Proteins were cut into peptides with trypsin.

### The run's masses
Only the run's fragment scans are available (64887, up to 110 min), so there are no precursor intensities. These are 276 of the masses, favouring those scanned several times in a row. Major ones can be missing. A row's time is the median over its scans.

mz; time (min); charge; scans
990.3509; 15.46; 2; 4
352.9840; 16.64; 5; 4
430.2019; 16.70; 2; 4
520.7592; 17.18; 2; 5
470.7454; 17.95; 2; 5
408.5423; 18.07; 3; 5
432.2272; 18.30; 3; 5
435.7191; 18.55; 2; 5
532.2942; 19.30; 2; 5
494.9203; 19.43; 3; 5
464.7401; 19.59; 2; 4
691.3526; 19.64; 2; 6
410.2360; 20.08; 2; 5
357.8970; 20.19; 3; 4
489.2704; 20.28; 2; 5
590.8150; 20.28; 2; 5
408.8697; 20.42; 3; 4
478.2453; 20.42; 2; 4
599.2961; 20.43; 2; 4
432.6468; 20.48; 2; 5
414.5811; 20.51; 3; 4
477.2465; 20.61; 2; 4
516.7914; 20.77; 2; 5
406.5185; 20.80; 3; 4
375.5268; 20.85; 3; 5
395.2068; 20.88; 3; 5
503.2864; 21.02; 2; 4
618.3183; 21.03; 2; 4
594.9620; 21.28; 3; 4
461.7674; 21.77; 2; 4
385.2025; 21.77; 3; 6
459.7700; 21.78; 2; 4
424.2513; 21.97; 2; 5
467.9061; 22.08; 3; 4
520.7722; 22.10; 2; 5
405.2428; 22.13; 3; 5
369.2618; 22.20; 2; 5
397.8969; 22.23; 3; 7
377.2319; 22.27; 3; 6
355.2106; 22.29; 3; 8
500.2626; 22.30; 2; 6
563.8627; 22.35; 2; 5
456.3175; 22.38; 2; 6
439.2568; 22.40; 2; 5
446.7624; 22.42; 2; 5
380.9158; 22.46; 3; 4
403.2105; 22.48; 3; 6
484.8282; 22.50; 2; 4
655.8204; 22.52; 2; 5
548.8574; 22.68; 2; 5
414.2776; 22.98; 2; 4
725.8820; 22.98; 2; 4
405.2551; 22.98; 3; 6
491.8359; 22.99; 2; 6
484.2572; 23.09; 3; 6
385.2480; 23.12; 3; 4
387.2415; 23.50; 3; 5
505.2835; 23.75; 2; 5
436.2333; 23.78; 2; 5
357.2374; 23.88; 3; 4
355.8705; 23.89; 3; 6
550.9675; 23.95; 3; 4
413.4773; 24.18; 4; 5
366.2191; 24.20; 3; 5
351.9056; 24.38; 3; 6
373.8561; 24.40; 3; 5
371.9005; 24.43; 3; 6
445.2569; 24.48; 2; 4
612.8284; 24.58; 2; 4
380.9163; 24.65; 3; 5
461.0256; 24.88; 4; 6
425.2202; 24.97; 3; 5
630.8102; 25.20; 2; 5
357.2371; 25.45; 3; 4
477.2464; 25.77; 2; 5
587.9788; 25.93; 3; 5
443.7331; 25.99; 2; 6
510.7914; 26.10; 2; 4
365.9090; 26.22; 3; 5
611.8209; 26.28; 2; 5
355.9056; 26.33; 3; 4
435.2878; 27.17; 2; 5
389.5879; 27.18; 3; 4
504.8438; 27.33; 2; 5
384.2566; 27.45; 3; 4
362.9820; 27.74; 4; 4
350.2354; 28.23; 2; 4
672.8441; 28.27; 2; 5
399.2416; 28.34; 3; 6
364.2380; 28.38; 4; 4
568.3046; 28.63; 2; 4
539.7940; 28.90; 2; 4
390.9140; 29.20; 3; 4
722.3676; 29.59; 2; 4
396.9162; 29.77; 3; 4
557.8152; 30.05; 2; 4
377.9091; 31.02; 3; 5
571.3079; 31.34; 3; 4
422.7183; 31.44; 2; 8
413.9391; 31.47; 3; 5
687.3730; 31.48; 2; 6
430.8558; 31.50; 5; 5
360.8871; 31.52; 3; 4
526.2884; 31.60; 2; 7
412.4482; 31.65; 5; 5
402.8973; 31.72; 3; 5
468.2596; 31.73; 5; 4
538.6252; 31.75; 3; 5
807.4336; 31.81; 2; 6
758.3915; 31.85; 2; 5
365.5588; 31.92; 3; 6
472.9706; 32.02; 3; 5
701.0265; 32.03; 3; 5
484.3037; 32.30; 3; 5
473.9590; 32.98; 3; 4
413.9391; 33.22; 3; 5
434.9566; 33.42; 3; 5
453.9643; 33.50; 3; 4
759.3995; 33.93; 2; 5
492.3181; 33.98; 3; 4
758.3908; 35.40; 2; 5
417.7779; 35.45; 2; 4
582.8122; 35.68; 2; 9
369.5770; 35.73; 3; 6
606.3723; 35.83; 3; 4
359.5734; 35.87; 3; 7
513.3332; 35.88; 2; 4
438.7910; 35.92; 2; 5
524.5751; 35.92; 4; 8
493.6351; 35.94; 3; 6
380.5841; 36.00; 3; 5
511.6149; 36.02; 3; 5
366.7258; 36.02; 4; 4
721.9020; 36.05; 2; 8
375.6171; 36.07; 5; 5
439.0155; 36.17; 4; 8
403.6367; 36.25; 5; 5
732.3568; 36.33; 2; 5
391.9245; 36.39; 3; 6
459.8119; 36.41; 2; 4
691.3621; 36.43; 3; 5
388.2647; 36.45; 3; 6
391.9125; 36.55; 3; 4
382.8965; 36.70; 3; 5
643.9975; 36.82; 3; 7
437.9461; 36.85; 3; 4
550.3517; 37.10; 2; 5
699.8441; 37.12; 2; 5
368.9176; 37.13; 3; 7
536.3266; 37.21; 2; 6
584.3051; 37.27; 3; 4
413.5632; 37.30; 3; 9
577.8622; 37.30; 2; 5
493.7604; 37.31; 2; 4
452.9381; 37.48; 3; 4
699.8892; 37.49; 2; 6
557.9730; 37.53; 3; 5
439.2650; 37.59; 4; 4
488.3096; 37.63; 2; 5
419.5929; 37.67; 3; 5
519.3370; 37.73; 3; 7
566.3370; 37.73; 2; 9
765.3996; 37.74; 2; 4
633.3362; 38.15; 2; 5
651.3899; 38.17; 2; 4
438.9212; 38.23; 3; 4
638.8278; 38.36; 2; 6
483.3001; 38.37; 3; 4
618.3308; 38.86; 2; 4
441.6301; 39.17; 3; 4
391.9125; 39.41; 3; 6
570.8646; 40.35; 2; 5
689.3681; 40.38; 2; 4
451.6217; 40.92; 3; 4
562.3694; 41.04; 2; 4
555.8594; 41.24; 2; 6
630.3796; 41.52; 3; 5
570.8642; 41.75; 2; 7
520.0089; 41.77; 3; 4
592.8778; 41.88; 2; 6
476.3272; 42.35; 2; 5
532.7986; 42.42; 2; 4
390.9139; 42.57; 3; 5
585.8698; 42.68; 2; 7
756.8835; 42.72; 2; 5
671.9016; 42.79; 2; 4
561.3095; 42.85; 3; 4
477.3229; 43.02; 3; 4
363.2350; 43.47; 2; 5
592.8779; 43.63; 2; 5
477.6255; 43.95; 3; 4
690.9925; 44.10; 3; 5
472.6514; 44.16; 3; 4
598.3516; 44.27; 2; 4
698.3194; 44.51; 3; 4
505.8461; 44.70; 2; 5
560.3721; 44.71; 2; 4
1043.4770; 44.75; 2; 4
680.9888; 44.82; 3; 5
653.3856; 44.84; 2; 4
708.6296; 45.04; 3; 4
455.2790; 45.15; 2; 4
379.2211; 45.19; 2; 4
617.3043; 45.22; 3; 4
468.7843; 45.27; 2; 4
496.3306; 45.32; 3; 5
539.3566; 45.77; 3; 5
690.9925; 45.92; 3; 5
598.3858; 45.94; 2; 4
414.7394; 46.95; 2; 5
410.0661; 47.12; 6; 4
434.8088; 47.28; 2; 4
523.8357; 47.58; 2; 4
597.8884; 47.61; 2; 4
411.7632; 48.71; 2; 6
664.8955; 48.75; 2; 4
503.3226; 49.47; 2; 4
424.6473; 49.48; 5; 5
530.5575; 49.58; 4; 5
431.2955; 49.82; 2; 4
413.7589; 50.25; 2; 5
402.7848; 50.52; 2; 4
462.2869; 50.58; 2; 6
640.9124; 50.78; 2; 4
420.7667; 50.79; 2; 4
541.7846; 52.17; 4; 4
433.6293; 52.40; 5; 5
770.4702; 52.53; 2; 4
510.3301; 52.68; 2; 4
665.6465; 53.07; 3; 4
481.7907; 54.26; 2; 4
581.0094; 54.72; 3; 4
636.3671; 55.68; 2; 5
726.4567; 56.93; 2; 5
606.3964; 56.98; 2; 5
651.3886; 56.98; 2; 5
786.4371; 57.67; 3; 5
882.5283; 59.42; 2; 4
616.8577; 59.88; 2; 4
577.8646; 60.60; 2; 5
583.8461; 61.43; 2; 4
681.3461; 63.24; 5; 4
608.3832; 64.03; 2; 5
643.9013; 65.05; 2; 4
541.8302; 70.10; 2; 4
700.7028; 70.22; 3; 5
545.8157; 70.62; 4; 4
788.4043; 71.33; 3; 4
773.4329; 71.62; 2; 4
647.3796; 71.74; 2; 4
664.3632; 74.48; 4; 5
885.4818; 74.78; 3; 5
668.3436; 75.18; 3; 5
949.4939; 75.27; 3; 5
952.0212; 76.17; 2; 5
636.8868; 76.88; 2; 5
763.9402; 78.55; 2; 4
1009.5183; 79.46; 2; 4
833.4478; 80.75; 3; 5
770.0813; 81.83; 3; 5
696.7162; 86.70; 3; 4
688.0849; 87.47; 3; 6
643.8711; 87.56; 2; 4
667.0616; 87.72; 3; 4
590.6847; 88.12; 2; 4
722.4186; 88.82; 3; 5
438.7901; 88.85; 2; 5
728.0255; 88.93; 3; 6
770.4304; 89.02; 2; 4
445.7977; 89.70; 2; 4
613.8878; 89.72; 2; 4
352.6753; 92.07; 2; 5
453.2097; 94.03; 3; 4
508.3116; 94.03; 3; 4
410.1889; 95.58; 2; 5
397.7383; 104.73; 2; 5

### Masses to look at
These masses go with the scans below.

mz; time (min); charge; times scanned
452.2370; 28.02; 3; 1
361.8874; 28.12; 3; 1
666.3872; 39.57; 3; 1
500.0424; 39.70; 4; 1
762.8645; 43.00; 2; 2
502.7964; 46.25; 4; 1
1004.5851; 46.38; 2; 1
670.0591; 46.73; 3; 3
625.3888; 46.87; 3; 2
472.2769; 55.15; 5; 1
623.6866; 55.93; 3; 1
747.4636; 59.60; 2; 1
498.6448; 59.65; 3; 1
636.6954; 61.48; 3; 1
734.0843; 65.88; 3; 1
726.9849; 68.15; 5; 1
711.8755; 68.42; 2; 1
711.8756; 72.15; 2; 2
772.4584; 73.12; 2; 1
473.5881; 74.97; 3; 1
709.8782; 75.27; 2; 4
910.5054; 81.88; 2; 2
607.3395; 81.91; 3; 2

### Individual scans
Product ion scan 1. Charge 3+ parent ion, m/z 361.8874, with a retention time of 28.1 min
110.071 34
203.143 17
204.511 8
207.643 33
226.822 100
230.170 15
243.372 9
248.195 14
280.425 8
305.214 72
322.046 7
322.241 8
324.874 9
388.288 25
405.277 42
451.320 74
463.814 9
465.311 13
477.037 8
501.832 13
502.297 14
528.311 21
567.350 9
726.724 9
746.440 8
Annotation: nothing assigned
Best hit: no reliable match

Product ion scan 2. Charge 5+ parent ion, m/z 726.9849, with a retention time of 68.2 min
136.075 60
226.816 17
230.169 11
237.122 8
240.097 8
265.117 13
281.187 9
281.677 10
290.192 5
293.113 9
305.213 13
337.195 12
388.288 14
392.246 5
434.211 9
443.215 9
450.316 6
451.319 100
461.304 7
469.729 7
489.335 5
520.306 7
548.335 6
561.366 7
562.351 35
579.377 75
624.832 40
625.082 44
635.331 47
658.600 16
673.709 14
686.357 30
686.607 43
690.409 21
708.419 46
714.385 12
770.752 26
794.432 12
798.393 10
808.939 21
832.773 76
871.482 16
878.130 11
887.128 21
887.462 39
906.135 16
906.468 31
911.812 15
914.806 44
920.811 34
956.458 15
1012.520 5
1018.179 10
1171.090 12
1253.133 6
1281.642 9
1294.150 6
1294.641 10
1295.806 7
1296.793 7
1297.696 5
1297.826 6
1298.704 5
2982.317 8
Annotation: y1 at 451.319 | y2 at 579.377 | y2++ at 290.192 | y3 at 708.419 | y4 at 871.482 | b1 at 392.246 | b2 at 520.306 | b3 at 635.331 | b4 at 798.393 | b6 at 956.458 | b9++ at 808.939 | b12+++ at 673.709 | b15+++ at 770.752 | b16+++ at 794.432 | b17+++ at 832.773 | b18+++ at 887.128 | b19+++ at 920.811 | b21+++ at 1018.179 | y2-H2O at 561.366 | y2-NH3 at 562.351 | y2-NH3++ at 281.677 | y3-H2O at 690.409 | int. YT-CO at 237.122 | int. YT at 265.117 | int. YE at 293.113 | int. K(tmtpro)D at 548.335 | Imm-Y at 136.075 | whole tag at 305.213 | b18+++ iso1 at 887.462
Best hit: (tmtpro)-SQDYSAIK(tmtpro)DVFRPGHADYTYEQK(tmtpro)
Probability: 0.99
Next best: n/a

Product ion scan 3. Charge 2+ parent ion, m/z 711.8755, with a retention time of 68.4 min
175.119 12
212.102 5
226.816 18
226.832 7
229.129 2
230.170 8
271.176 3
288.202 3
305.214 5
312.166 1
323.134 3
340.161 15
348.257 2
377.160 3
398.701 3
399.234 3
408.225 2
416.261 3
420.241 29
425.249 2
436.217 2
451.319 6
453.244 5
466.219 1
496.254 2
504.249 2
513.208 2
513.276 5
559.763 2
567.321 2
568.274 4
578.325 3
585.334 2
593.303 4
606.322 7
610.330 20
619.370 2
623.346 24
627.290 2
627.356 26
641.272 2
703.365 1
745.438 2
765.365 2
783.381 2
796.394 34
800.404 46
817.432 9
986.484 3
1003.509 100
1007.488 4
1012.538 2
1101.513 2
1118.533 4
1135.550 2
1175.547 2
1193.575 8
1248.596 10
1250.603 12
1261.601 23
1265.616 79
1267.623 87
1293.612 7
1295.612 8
Annotation: y1 at 175.119 | y2 at 288.202 | y3 at 416.261 | y5 at 627.356 | y6 at 817.432 | y7 at 1003.509 | b1 at 420.241 | b2 at 606.322 | b3 at 796.394 | b5 at 1007.488 | b6 at 1135.550 | y2-NH3 at 271.176 | y3-NH3 at 399.234 | y4-NH3 at 513.276 | y5-NH3 at 610.330 | y6-NH3 at 800.404 | y7-NH3 at 986.484 | a2 at 578.325 | p-NH3++ at 703.365 | int. PN at 212.102 | int. PNQ at 340.161 | int. WW(kyn) at 377.160 | int. PNQL at 453.244 | whole tag at 305.214
Best hit: (tmtpro)-DWW(kyn)PNQLR
Probability: 0.90
Next best: n/a

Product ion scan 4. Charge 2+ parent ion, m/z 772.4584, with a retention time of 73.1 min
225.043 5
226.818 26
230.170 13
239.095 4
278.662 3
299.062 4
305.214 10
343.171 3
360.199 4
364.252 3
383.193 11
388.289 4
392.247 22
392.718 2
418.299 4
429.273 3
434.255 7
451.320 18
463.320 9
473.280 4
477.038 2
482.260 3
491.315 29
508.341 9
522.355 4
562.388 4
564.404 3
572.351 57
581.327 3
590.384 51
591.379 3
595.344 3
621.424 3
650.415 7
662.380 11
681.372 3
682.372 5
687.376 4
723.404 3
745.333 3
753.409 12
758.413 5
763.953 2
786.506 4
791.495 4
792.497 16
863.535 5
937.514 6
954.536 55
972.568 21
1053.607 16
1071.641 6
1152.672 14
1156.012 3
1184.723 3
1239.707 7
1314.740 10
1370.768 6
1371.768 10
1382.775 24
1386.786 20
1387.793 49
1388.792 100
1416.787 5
Annotation: y3 at 360.199 | y4 at 473.280 | y5 at 572.351 | y6 at 687.376 | y7 at 758.413 | y9 at 954.536 | y10 at 1053.607 | y11 at 1152.672 | b1 at 392.247 | b2 at 491.315 | b3 at 590.384 | b5 at 786.506 | b7 at 972.568 | b8 at 1071.641 | b9 at 1184.723 | y3-NH3 at 343.171 | y9-NH3 at 937.514 | a1 at 364.252 | a2 at 463.320 | a3 at 562.388 | p-NH3++ at 763.953 | int. PVAD at 383.193 | int. PVADV at 482.260 | int. PVADVL at 595.344 | whole tag at 305.214
Best hit: (tmtpro)-SVVPVADVLQGR
Probability: 0.99
Next best: n/a

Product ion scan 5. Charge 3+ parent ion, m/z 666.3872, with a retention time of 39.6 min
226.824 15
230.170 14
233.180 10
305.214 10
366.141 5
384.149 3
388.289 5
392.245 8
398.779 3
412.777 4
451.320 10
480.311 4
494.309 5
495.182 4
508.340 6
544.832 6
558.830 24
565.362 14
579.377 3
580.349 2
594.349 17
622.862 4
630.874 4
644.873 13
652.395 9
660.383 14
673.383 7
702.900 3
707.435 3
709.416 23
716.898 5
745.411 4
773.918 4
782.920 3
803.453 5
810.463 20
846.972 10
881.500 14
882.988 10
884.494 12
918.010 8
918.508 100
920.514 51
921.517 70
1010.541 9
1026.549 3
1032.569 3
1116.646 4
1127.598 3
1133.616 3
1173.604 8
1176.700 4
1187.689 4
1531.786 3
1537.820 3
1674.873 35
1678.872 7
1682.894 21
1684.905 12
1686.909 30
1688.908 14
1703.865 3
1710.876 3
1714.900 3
Annotation: y1 at 451.320 | y2 at 508.340 | y3 at 565.362 | y4 at 652.395 | y5 at 709.416 | y6 at 810.463 | y7 at 881.500 | y8 at 1010.541 | y9 at 1173.604 | y10++ at 803.453 | b1 at 392.245 | b2++ at 412.777 | b3++ at 494.309 | b4 at 1116.646 | b4++ at 558.830 | b5 at 1187.689 | b5++ at 594.349 | b6++ at 644.873 | b7++ at 673.383 | b8++ at 716.898 | b9++ at 745.411 | b10++ at 773.918 | p-H2O+++ at 660.383 | whole tag at 305.214
Best hit: (tmtpro)-SK(tmtpro)YEATGSGGK(tmtpro)
Probability: 0.99
Next best: n/a

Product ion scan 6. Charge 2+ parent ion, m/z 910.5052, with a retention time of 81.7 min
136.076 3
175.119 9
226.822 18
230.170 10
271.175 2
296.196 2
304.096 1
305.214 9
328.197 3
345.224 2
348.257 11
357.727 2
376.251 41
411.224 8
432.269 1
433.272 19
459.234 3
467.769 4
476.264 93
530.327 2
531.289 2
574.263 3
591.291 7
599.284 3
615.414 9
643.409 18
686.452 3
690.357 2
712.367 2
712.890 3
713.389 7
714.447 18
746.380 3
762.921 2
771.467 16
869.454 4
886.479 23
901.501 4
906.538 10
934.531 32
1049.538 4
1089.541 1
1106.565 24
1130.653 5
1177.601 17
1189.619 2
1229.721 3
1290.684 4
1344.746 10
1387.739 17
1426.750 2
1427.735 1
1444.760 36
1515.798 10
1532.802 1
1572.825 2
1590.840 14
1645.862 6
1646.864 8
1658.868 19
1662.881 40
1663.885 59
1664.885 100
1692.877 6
Annotation: y1 at 175.119 | y3 at 345.224 | y4 at 476.264 | y5 at 591.291 | y6 at 690.357 | y8 at 886.479 | y9 at 1049.538 | y10 at 1106.565 | y11 at 1177.601 | y12 at 1290.684 | y13 at 1387.739 | y14 at 1444.760 | b1 at 376.251 | b2 at 433.272 | b3 at 530.327 | b4 at 643.409 | b5 at 714.447 | b6 at 771.467 | b7 at 934.531 | b9 at 1130.653 | b10 at 1229.721 | b11 at 1344.746 | b13 at 1532.802 | y2-NH3 at 271.175 | y3-NH3 at 328.197 | y4-NH3 at 459.234 | y5-NH3 at 574.263 | y8-NH3 at 869.454 | y10-NH3 at 1089.541 | y14-H2O at 1426.750 | y14-NH3 at 1427.735 | a1 at 348.257 | a4 at 615.414 | a5 at 686.452 | a7 at 906.538 | p-H2O++ at 901.501 | int. PVV at 296.196 | int. DMG at 304.096 | int. PVVD at 411.224 | int. PVVDMG at 599.284 | Imm-Y at 136.076 | whole tag at 305.214
Best hit: (tmtpro)-AGPLAGYPVVDMGIR
Probability: 0.99
Next best: n/a

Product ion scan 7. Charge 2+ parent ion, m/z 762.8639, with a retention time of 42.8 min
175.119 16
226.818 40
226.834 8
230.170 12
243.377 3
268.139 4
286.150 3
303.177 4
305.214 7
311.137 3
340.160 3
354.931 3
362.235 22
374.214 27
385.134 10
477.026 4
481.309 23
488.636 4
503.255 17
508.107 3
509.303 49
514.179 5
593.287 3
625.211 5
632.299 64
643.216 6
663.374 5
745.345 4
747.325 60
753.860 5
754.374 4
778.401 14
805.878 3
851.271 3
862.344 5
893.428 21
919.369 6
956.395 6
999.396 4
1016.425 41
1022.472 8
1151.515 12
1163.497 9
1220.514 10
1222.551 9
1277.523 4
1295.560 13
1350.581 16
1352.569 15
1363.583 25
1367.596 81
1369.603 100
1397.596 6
Annotation: y1 at 175.119 | y2 at 303.177 | y3 at 374.214 | y4 at 503.255 | y5 at 632.299 | y6 at 747.325 | y7 at 862.344 | y8 at 919.369 | y9 at 1016.425 | y10 at 1163.497 | b1 at 362.235 | b2 at 509.303 | b4 at 663.374 | b5 at 778.401 | b6 at 893.428 | b7 at 1022.472 | b8 at 1151.515 | b9 at 1222.551 | y2-NH3 at 286.150 | y9-NH3 at 999.396 | a2 at 481.309 | p-H2O++ at 753.860 | int. PGDD at 385.134 | int. PGDDE at 514.179 | int. PGDDEE at 643.216 | whole tag at 305.214
Best hit: (tmtpro)-GFPGDDEEAQR
Probability: 0.99
Next best: n/a

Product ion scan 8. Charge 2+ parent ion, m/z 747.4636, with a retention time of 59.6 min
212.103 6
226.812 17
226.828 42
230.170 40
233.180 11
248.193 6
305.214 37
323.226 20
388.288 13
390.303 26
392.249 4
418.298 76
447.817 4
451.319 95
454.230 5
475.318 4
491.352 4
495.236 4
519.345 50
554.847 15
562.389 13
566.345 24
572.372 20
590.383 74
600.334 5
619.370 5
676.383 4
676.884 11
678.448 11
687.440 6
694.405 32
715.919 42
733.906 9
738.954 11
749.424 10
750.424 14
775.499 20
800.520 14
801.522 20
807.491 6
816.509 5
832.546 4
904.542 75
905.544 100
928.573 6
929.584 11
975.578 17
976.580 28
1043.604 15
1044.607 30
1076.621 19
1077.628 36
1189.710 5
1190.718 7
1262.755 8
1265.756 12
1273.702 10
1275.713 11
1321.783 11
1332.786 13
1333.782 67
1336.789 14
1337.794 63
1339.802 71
Annotation: y1 at 451.319 | y2 at 566.345 | y3 at 694.405 | y4 at 807.491 | y5 at 904.542 | y6 at 975.578 | y7 at 1076.621 | b1 at 418.298 | b2 at 519.345 | b3 at 590.383 | b4 at 687.440 | b5 at 800.520 | b6 at 928.573 | b7 at 1043.604 | b3-H2O at 572.372 | a1 at 390.303 | a2 at 491.352 | a3 at 562.389 | p-NH3++ at 738.954 | int. PIQD at 454.230 | whole tag at 305.214
Best hit: (tmtpro)-LTAPIQDK(tmtpro)
Probability: 0.99
Next best: n/a

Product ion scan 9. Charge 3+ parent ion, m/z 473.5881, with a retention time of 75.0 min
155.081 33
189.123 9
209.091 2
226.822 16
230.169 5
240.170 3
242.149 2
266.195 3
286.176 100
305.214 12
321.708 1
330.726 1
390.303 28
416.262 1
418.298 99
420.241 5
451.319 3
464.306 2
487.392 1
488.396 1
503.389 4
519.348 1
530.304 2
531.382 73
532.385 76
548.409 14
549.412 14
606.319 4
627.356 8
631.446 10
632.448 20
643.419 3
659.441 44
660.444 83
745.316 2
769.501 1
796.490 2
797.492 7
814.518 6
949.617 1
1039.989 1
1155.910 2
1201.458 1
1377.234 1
Compared with scan 3, the neutral mass is about 3.99 Da lighter. The peaks in common include scan 3's b1, b2, y3 and y5.
Annotation: y3 at 416.262 | y4 at 530.304 | y5 at 627.356 | b1 at 420.241 | b2 at 606.319 | whole tag at 305.214
Best hit: (tmtpro)-DWWPNQLR
Probability: 0.90
Next best: n/a

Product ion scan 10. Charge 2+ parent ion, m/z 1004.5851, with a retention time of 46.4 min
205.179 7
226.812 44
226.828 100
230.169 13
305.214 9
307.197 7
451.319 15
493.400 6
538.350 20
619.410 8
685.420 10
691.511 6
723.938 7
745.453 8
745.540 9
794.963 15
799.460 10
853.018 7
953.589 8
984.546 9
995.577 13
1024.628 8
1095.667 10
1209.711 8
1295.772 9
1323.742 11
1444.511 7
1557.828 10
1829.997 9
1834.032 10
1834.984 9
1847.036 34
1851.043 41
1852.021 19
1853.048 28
Annotation: y1 at 451.319 | y2 at 538.350 | y3 at 685.420 | y4 at 799.460 | y6 at 984.546 | y9++ at 794.963 | b3 at 953.589 | b4 at 1024.628 | b5 at 1095.667 | b6 at 1209.711 | b7 at 1323.742 | b9 at 1557.828 | p-H2O++ at 995.577 | whole tag at 305.214
Best hit: (tmtpro)-DK(tmtpro)TAANNFSK(tmtpro)
Probability: 0.99
Next best: n/a

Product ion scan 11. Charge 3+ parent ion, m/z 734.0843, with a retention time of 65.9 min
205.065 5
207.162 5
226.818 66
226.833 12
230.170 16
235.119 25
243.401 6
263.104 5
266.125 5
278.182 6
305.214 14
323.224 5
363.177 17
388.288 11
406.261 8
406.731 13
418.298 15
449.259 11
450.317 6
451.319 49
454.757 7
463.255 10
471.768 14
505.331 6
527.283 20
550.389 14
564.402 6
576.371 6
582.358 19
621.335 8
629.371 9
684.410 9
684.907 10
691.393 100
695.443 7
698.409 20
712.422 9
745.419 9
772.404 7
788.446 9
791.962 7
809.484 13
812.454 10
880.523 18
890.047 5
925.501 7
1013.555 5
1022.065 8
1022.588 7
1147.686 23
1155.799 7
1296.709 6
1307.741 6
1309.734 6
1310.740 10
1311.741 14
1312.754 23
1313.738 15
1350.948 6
Annotation: y1 at 451.319 | y2 at 582.358 | y3 at 695.443 | y4 at 809.484 | y5 at 880.523 | y8 at 1147.686 | b1 at 418.298 | b2 at 505.331 | b3 at 576.371 | b4 at 691.393 | b5 at 788.446 | b6 at 925.501 | b6++ at 463.255 | b7++ at 527.283 | int. PHQ at 363.177 | whole tag at 305.214
Best hit: (tmtpro)-LSADPHQPAVANLMK(tmtpro)
Probability: 0.99
Next best: n/a

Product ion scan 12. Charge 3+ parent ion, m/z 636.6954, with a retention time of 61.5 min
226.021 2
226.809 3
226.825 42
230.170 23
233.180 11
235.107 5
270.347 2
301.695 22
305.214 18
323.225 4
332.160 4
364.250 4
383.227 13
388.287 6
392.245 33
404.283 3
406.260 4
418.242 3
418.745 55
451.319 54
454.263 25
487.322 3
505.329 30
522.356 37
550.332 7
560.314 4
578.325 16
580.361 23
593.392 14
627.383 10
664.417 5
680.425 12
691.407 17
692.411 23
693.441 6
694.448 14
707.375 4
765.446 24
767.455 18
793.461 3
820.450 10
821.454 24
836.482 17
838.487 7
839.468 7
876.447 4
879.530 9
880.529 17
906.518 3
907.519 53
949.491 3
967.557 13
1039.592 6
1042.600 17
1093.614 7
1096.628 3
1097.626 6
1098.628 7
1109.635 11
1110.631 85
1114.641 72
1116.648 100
Annotation: y1 at 451.319 | y2 at 522.356 | y3 at 593.392 | y4 at 680.425 | y5 at 767.455 | y6 at 838.487 | b1 at 406.260 | b2 at 505.329 | b4 at 765.446 | b5 at 836.482 | b6 at 907.519 | b2-H2O at 487.322 | a6 at 879.530 | int. PYA at 332.160 | whole tag at 305.214
Best hit: (tmtpro)-TVPYAAYASSAAK(tmtpro)
Probability: 0.99
Next best: n/a

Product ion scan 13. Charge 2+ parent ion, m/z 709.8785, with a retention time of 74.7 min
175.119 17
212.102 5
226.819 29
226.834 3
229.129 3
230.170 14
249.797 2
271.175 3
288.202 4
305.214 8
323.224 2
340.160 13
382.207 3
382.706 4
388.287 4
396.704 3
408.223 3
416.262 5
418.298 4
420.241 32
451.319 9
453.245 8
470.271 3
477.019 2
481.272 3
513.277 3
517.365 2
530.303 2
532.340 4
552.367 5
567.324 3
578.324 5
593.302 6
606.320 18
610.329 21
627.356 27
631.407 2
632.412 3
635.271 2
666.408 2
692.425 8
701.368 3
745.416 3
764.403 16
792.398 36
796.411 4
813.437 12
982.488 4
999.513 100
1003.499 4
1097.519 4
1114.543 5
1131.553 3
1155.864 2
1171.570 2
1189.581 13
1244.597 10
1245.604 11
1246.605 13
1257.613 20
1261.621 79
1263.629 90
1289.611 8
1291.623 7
The same neutral mass as scan 9, at another charge and at about the same time. Shared peaks include that scan's b1, b2, y3, y4 and y5.
Annotation: y1 at 175.119 | y2 at 288.202 | y3 at 416.262 | y4 at 530.303 | y5 at 627.356 | y6 at 813.437 | y7 at 999.513 | b1 at 420.241 | b2 at 606.320 | b3 at 792.398 | b5 at 1003.499 | b6 at 1131.553 | y2-NH3 at 271.175 | y4-NH3 at 513.277 | y5-NH3 at 610.329 | y6-NH3 at 796.411 | y7-NH3 at 982.488 | a2 at 578.324 | a3 at 764.403 | p-NH3++ at 701.368 | int. PN at 212.102 | int. PNQ at 340.160 | int. PNQL at 453.245 | whole tag at 305.214
Best hit: (tmtpro)-DWWPNQLR
Probability: 0.99
Next best: n/a

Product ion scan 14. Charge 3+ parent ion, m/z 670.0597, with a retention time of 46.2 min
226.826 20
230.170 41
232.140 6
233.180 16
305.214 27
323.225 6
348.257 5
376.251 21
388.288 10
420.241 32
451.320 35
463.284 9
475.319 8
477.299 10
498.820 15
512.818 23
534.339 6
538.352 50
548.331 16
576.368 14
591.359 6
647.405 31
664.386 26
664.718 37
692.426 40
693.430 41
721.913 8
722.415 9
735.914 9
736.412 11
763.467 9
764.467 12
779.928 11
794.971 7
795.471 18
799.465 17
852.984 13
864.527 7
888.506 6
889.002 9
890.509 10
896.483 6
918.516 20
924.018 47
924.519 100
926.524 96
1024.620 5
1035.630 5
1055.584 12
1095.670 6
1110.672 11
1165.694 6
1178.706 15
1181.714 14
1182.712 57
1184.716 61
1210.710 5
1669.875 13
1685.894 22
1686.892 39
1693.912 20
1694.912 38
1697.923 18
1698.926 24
The same neutral mass as scan 10, at another charge and at about the same time. Shared peaks include that scan's b4, b5, y1, y2, y4 and y9++.
Annotation: y1 at 451.320 | y2 at 538.352 | y4 at 799.465 | y7 at 1055.584 | y9++ at 794.971 | b1 at 420.241 | b3++ at 477.299 | b4 at 1024.620 | b4++ at 512.818 | b5 at 1095.670 | b5++ at 548.331 | b8++ at 735.914 | y5-NH3 at 896.483 | p-NH3+++ at 664.386 | whole tag at 305.214 | p-NH3+++ iso1 at 664.718 | b8++ iso1 at 736.412
Best hit: (tmtpro)-DK(tmtpro)TAANNFSK(tmtpro)
Probability: 0.99
Next best: n/a
Another precursor seems to contribute: (tmtpro)-ASLAPGSK(tmtpro), charge 2, m/z 669.91; its peaks: b2 at 463.284 | b3 at 576.368 | b4 at 647.405 | y4 at 692.426 | y5 at 763.467 | b7 at 888.506

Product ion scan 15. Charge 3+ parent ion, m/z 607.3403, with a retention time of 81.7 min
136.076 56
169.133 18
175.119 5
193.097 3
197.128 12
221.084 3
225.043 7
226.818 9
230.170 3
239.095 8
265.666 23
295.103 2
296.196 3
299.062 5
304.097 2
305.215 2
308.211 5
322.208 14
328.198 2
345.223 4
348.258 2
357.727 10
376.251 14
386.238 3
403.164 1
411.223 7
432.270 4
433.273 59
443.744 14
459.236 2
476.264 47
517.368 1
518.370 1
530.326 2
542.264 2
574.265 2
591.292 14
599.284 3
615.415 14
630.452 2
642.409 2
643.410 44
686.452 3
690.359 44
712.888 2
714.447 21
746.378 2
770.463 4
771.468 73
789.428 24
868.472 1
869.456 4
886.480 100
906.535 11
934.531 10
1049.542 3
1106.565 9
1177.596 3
Same neutral mass as scan 6, at another charge and at about the same time. Recurring here: that scan's y3, y4, y5, y6, y8, y9, y10 and y11.
Annotation: y1 at 175.119 | y3 at 345.223 | y4 at 476.264 | y5 at 591.292 | y6 at 690.359 | y7 at 789.428 | y8 at 886.480 | y8++ at 443.744 | y9 at 1049.542 | y10 at 1106.565 | y11 at 1177.596 | b1 at 376.251 | b2 at 433.273 | b3 at 530.326 | b4 at 643.410 | b5 at 714.447 | b6 at 771.468 | b7 at 934.531 | y3-NH3 at 328.198 | y4-NH3 at 459.236 | y5-NH3 at 574.265 | y8-H2O at 868.472 | y8-NH3 at 869.456 | a1 at 348.258 | a4 at 615.415 | a5 at 686.452 | a7 at 906.535 | int. PV-CO at 169.133 | int. PV at 197.128 | int. PVV at 296.196 | int. DMG at 304.097 | int. VDMG at 403.164 | int. PVVD at 411.223 | int. PVVDM at 542.264 | int. PVVDMG at 599.284 | Imm-Y at 136.076 | whole tag at 305.215
Best hit: (tmtpro)-AGPLAGYPVVDMGIR
Probability: 0.99
Next best: n/a

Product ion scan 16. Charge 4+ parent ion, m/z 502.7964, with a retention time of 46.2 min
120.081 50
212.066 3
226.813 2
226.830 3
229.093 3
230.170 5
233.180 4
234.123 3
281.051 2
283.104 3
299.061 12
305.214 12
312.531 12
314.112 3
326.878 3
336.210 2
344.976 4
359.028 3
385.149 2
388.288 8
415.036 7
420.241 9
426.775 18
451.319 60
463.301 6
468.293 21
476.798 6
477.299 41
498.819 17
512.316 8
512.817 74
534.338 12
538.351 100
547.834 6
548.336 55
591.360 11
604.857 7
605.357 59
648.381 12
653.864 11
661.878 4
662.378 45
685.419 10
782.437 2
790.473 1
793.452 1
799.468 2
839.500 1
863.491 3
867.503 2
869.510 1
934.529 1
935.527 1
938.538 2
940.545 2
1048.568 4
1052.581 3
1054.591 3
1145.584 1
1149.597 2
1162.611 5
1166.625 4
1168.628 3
Same neutral mass as scan 14, in a different charge state and at about the same time. The peaks in common include that scan's b1, b3++, b4++, b5++, y1, y2 and y4.
Annotation: y1 at 451.319 | y2 at 538.351 | y3 at 685.419 | y4 at 799.468 | b1 at 420.241 | b2++ at 426.775 | b3++ at 477.299 | b4++ at 512.817 | b5++ at 548.336 | b6++ at 605.357 | b7++ at 662.378 | y4-NH3 at 782.437 | b3-H2O++ at 468.293 | b7-NH3++ at 653.864 | int. NN at 229.093 | Imm-F at 120.081 | whole tag at 305.214
Best hit: (tmtpro)-DK(tmtpro)TAANNFSK(tmtpro)
Probability: 0.99
Next best: n/a

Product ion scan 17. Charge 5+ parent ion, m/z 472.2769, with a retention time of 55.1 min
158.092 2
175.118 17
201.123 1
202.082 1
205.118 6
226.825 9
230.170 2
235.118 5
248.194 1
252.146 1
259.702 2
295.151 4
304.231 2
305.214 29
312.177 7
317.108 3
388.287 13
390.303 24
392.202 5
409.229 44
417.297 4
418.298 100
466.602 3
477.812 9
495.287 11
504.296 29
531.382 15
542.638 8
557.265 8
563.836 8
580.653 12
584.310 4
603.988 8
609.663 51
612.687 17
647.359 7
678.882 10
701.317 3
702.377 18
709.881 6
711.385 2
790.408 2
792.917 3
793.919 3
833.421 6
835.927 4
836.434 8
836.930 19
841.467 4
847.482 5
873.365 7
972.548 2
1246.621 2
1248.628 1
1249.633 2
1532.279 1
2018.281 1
Annotation: y1 at 175.118 | y2 at 312.177 | y3 at 409.229 | y3++ at 205.118 | y5++ at 477.812 | y7++ at 563.836 | y9+++ at 466.602 | y10+++ at 504.296 | y11+++ at 542.638 | y12+++ at 580.653 | y13+++ at 609.663 | y14+++ at 647.359 | b1 at 418.298 | b2 at 531.382 | b5 at 847.482 | b10++ at 702.377 | b11+++ at 612.687 | y1-NH3 at 158.092 | y2-NH3 at 295.151 | y3-NH3 at 392.202 | a1 at 390.303 | int. IS at 201.123 | int. SN at 202.082 | int. PH at 235.118 | int. SND at 317.108 | whole tag at 305.214
Best hit: (tmtpro)-LISNDLRDGDK(tmtpro)LPHR
Probability: 0.99
Next best: n/a

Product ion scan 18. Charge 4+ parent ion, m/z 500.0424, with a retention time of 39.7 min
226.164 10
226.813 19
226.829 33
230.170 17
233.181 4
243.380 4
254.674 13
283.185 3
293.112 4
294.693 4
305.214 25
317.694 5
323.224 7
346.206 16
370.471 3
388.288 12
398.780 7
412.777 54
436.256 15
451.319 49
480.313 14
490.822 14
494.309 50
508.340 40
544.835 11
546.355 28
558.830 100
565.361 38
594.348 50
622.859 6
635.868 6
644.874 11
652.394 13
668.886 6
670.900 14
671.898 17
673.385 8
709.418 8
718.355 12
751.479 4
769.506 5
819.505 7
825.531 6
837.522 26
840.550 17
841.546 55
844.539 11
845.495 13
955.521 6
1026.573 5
The same neutral mass as scan 5, at another charge and at about the same time. Recurring here: scan 5's b5++, b6++, b7++, y1, y2, y3, y4 and y5.
Annotation: y1 at 451.319 | y1++ at 226.164 | y2 at 508.340 | y2++ at 254.674 | y3 at 565.361 | y3++ at 283.185 | y4 at 652.394 | y5 at 709.418 | b2++ at 412.777 | b3++ at 494.309 | b4++ at 558.830 | b5++ at 594.348 | b6++ at 644.874 | b7++ at 673.385 | y4-H2O++ at 317.694 | y5-H2O++ at 346.206 | b6-H2O++ at 635.868 | int. YE at 293.112 | whole tag at 305.214
Best hit: (tmtpro)-SK(tmtpro)YEATGSGGK(tmtpro)
Probability: 0.99
Next best: n/a

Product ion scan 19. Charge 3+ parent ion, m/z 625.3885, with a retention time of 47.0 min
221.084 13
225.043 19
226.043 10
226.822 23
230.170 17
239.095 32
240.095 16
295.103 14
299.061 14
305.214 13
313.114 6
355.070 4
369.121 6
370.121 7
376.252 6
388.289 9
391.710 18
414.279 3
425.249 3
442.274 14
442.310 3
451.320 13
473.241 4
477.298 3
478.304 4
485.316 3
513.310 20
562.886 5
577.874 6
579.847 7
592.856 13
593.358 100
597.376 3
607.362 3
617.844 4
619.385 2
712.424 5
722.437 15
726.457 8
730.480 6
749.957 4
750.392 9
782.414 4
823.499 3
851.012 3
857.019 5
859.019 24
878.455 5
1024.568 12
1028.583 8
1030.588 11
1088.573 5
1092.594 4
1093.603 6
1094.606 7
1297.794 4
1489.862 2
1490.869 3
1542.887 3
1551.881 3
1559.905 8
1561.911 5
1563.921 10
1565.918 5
Annotation: y1 at 451.320 | y4++ at 562.886 | y8++ at 749.957 | b1 at 376.252 | b5 at 750.392 | b6 at 878.455 | b8++ at 712.424 | p-H2O+++ at 619.385 | whole tag at 305.214
Best hit: (tmtpro)-ASATDQLK(tmtpro)K(tmtpro)
Probability: 0.90
Next best: n/a

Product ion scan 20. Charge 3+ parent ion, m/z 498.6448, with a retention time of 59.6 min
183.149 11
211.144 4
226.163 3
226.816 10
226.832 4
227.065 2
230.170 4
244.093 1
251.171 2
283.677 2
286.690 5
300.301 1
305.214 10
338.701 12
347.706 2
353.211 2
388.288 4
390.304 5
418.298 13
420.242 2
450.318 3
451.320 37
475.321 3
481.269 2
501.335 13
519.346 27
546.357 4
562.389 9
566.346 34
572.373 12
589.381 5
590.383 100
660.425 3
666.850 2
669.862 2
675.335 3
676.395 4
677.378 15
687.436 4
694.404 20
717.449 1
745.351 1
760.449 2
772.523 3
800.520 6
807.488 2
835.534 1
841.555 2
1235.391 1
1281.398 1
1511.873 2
The same neutral mass as scan 8, in a different charge state and at about the same time. Shared peaks include scan 8's b2, b3, b4, b5, y1, y2, y3 and y4.
Annotation: y1 at 451.320 | y1++ at 226.163 | y2 at 566.346 | y2++ at 283.677 | y3 at 694.404 | y3++ at 347.706 | y4 at 807.488 | b1 at 418.298 | b2 at 519.346 | b3 at 590.383 | b4 at 687.436 | b5 at 800.520 | y3-H2O at 676.395 | y3-NH3 at 677.378 | y3-H2O++ at 338.701 | b2-H2O at 501.335 | b3-H2O at 572.373 | a1 at 390.304 | a3 at 562.389 | a5 at 772.523 | int. PI-CO at 183.149 | int. PI at 211.144 | int. QD at 244.093 | whole tag at 305.214
Best hit: (tmtpro)-LTAPIQDK(tmtpro)
Probability: 0.99
Next best: n/a

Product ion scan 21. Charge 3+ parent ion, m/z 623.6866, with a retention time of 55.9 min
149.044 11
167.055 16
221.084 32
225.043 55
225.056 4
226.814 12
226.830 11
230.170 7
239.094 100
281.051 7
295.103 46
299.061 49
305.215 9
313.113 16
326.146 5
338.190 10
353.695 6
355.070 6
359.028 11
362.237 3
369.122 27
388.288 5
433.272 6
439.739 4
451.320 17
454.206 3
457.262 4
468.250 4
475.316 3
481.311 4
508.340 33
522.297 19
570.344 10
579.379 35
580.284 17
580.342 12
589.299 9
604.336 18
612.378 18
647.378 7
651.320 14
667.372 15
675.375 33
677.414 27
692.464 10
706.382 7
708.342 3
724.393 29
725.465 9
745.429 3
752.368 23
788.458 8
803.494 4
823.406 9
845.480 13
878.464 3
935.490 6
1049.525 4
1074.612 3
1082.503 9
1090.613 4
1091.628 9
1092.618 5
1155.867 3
Annotation: y1 at 451.320 | y2 at 508.340 | y3 at 579.379 | y4 at 692.464 | b1 at 362.237 | b3 at 580.342 | b4 at 667.372 | b5 at 724.393 | b7 at 878.464 | b8 at 935.490 | b9 at 1049.525 | y5-NH3 at 803.494 | b5-H2O at 706.382 | a2 at 481.311 | whole tag at 305.215
Best hit: (tmtpro)-GFASGPGGNQLAGK(tmtpro)
Probability: 0.98
Next best: n/a

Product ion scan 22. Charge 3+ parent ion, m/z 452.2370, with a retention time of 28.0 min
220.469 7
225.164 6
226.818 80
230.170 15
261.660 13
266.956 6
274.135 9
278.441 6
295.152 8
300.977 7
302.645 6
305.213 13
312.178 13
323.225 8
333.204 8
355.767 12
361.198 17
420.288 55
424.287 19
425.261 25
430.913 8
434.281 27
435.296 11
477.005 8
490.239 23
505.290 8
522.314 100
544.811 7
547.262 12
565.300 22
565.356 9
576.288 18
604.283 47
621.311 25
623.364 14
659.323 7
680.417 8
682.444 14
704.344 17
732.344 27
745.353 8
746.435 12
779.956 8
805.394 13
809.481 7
Annotation: y2 at 312.178 | y3 at 425.261 | y4 at 522.314 | y4++ at 261.660 | y5 at 623.364 | b3 at 361.198 | b4 at 490.239 | b5 at 547.262 | b5++ at 274.135 | b6 at 604.283 | b6++ at 302.645 | b7 at 732.344 | y2-NH3 at 295.152 | y4-NH3 at 505.290 | a3 at 333.204 | a6 at 576.288 | a7 at 704.344
Best hit: RGFEGGQTPLHR
Probability: 0.99
Next best: n/a

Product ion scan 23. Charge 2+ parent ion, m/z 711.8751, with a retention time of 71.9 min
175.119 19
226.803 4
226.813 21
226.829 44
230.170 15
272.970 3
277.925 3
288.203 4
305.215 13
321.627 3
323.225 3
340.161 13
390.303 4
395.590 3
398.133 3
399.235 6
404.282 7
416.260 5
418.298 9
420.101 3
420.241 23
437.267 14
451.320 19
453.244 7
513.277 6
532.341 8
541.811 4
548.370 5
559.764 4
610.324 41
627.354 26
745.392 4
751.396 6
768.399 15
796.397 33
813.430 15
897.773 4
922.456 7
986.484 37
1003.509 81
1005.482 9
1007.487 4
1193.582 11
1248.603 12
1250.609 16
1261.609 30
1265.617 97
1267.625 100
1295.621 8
The same precursor as scan 3, but 4 min later. A modification may sit on another residue here, which would move the fragments between the two sites. Shared peaks include that scan's b1, b3, b5, y1, y2, y3, y5 and y7.
Annotation: y1 at 175.119 | y2 at 288.203 | y3 at 416.260 | y5 at 627.354 | y6 at 813.430 | y7 at 1003.509 | b1 at 420.241 | b2 at 610.324 | b3 at 796.397 | b5 at 1007.487 | y3-NH3 at 399.235 | y4-NH3 at 513.277 | y7-NH3 at 986.484 | a3 at 768.399 | int. PNQ at 340.161 | int. PNQL at 453.244 | whole tag at 305.215
Best hit: (tmtpro)-DW(kyn)WPNQLR
Probability: 0.90
Next best: n/a

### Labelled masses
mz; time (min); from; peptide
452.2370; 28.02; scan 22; RGFEGGQTPLHR
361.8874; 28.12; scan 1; unassigned
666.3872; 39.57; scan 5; (tmtpro)-SK(tmtpro)YEATGSGGK(tmtpro)
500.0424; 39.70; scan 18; (tmtpro)-SK(tmtpro)YEATGSGGK(tmtpro)
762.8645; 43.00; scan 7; (tmtpro)-GFPGDDEEAQR
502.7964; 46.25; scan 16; (tmtpro)-DK(tmtpro)TAANNFSK(tmtpro)
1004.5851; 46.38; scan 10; (tmtpro)-DK(tmtpro)TAANNFSK(tmtpro)
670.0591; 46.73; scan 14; (tmtpro)-DK(tmtpro)TAANNFSK(tmtpro)
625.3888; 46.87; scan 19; (tmtpro)-ASATDQLK(tmtpro)K(tmtpro)
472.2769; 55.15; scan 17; (tmtpro)-LISNDLRDGDK(tmtpro)LPHR
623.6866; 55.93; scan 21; (tmtpro)-GFASGPGGNQLAGK(tmtpro)
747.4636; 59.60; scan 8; (tmtpro)-LTAPIQDK(tmtpro)
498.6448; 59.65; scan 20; (tmtpro)-LTAPIQDK(tmtpro)
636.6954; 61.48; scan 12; (tmtpro)-TVPYAAYASSAAK(tmtpro)
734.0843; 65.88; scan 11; (tmtpro)-LSADPHQPAVANLMK(tmtpro)
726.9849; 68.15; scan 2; (tmtpro)-SQDYSAIK(tmtpro)DVFRPGHADYTYEQK(tmtpro)
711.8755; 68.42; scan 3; (tmtpro)-DWW(kyn)PNQLR
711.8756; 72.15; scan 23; (tmtpro)-DW(kyn)WPNQLR
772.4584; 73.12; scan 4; (tmtpro)-SVVPVADVLQGR
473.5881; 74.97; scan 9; (tmtpro)-DWWPNQLR
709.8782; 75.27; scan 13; (tmtpro)-DWWPNQLR
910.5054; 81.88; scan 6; (tmtpro)-AGPLAGYPVVDMGIR
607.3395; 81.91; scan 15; (tmtpro)-AGPLAGYPVVDMGIR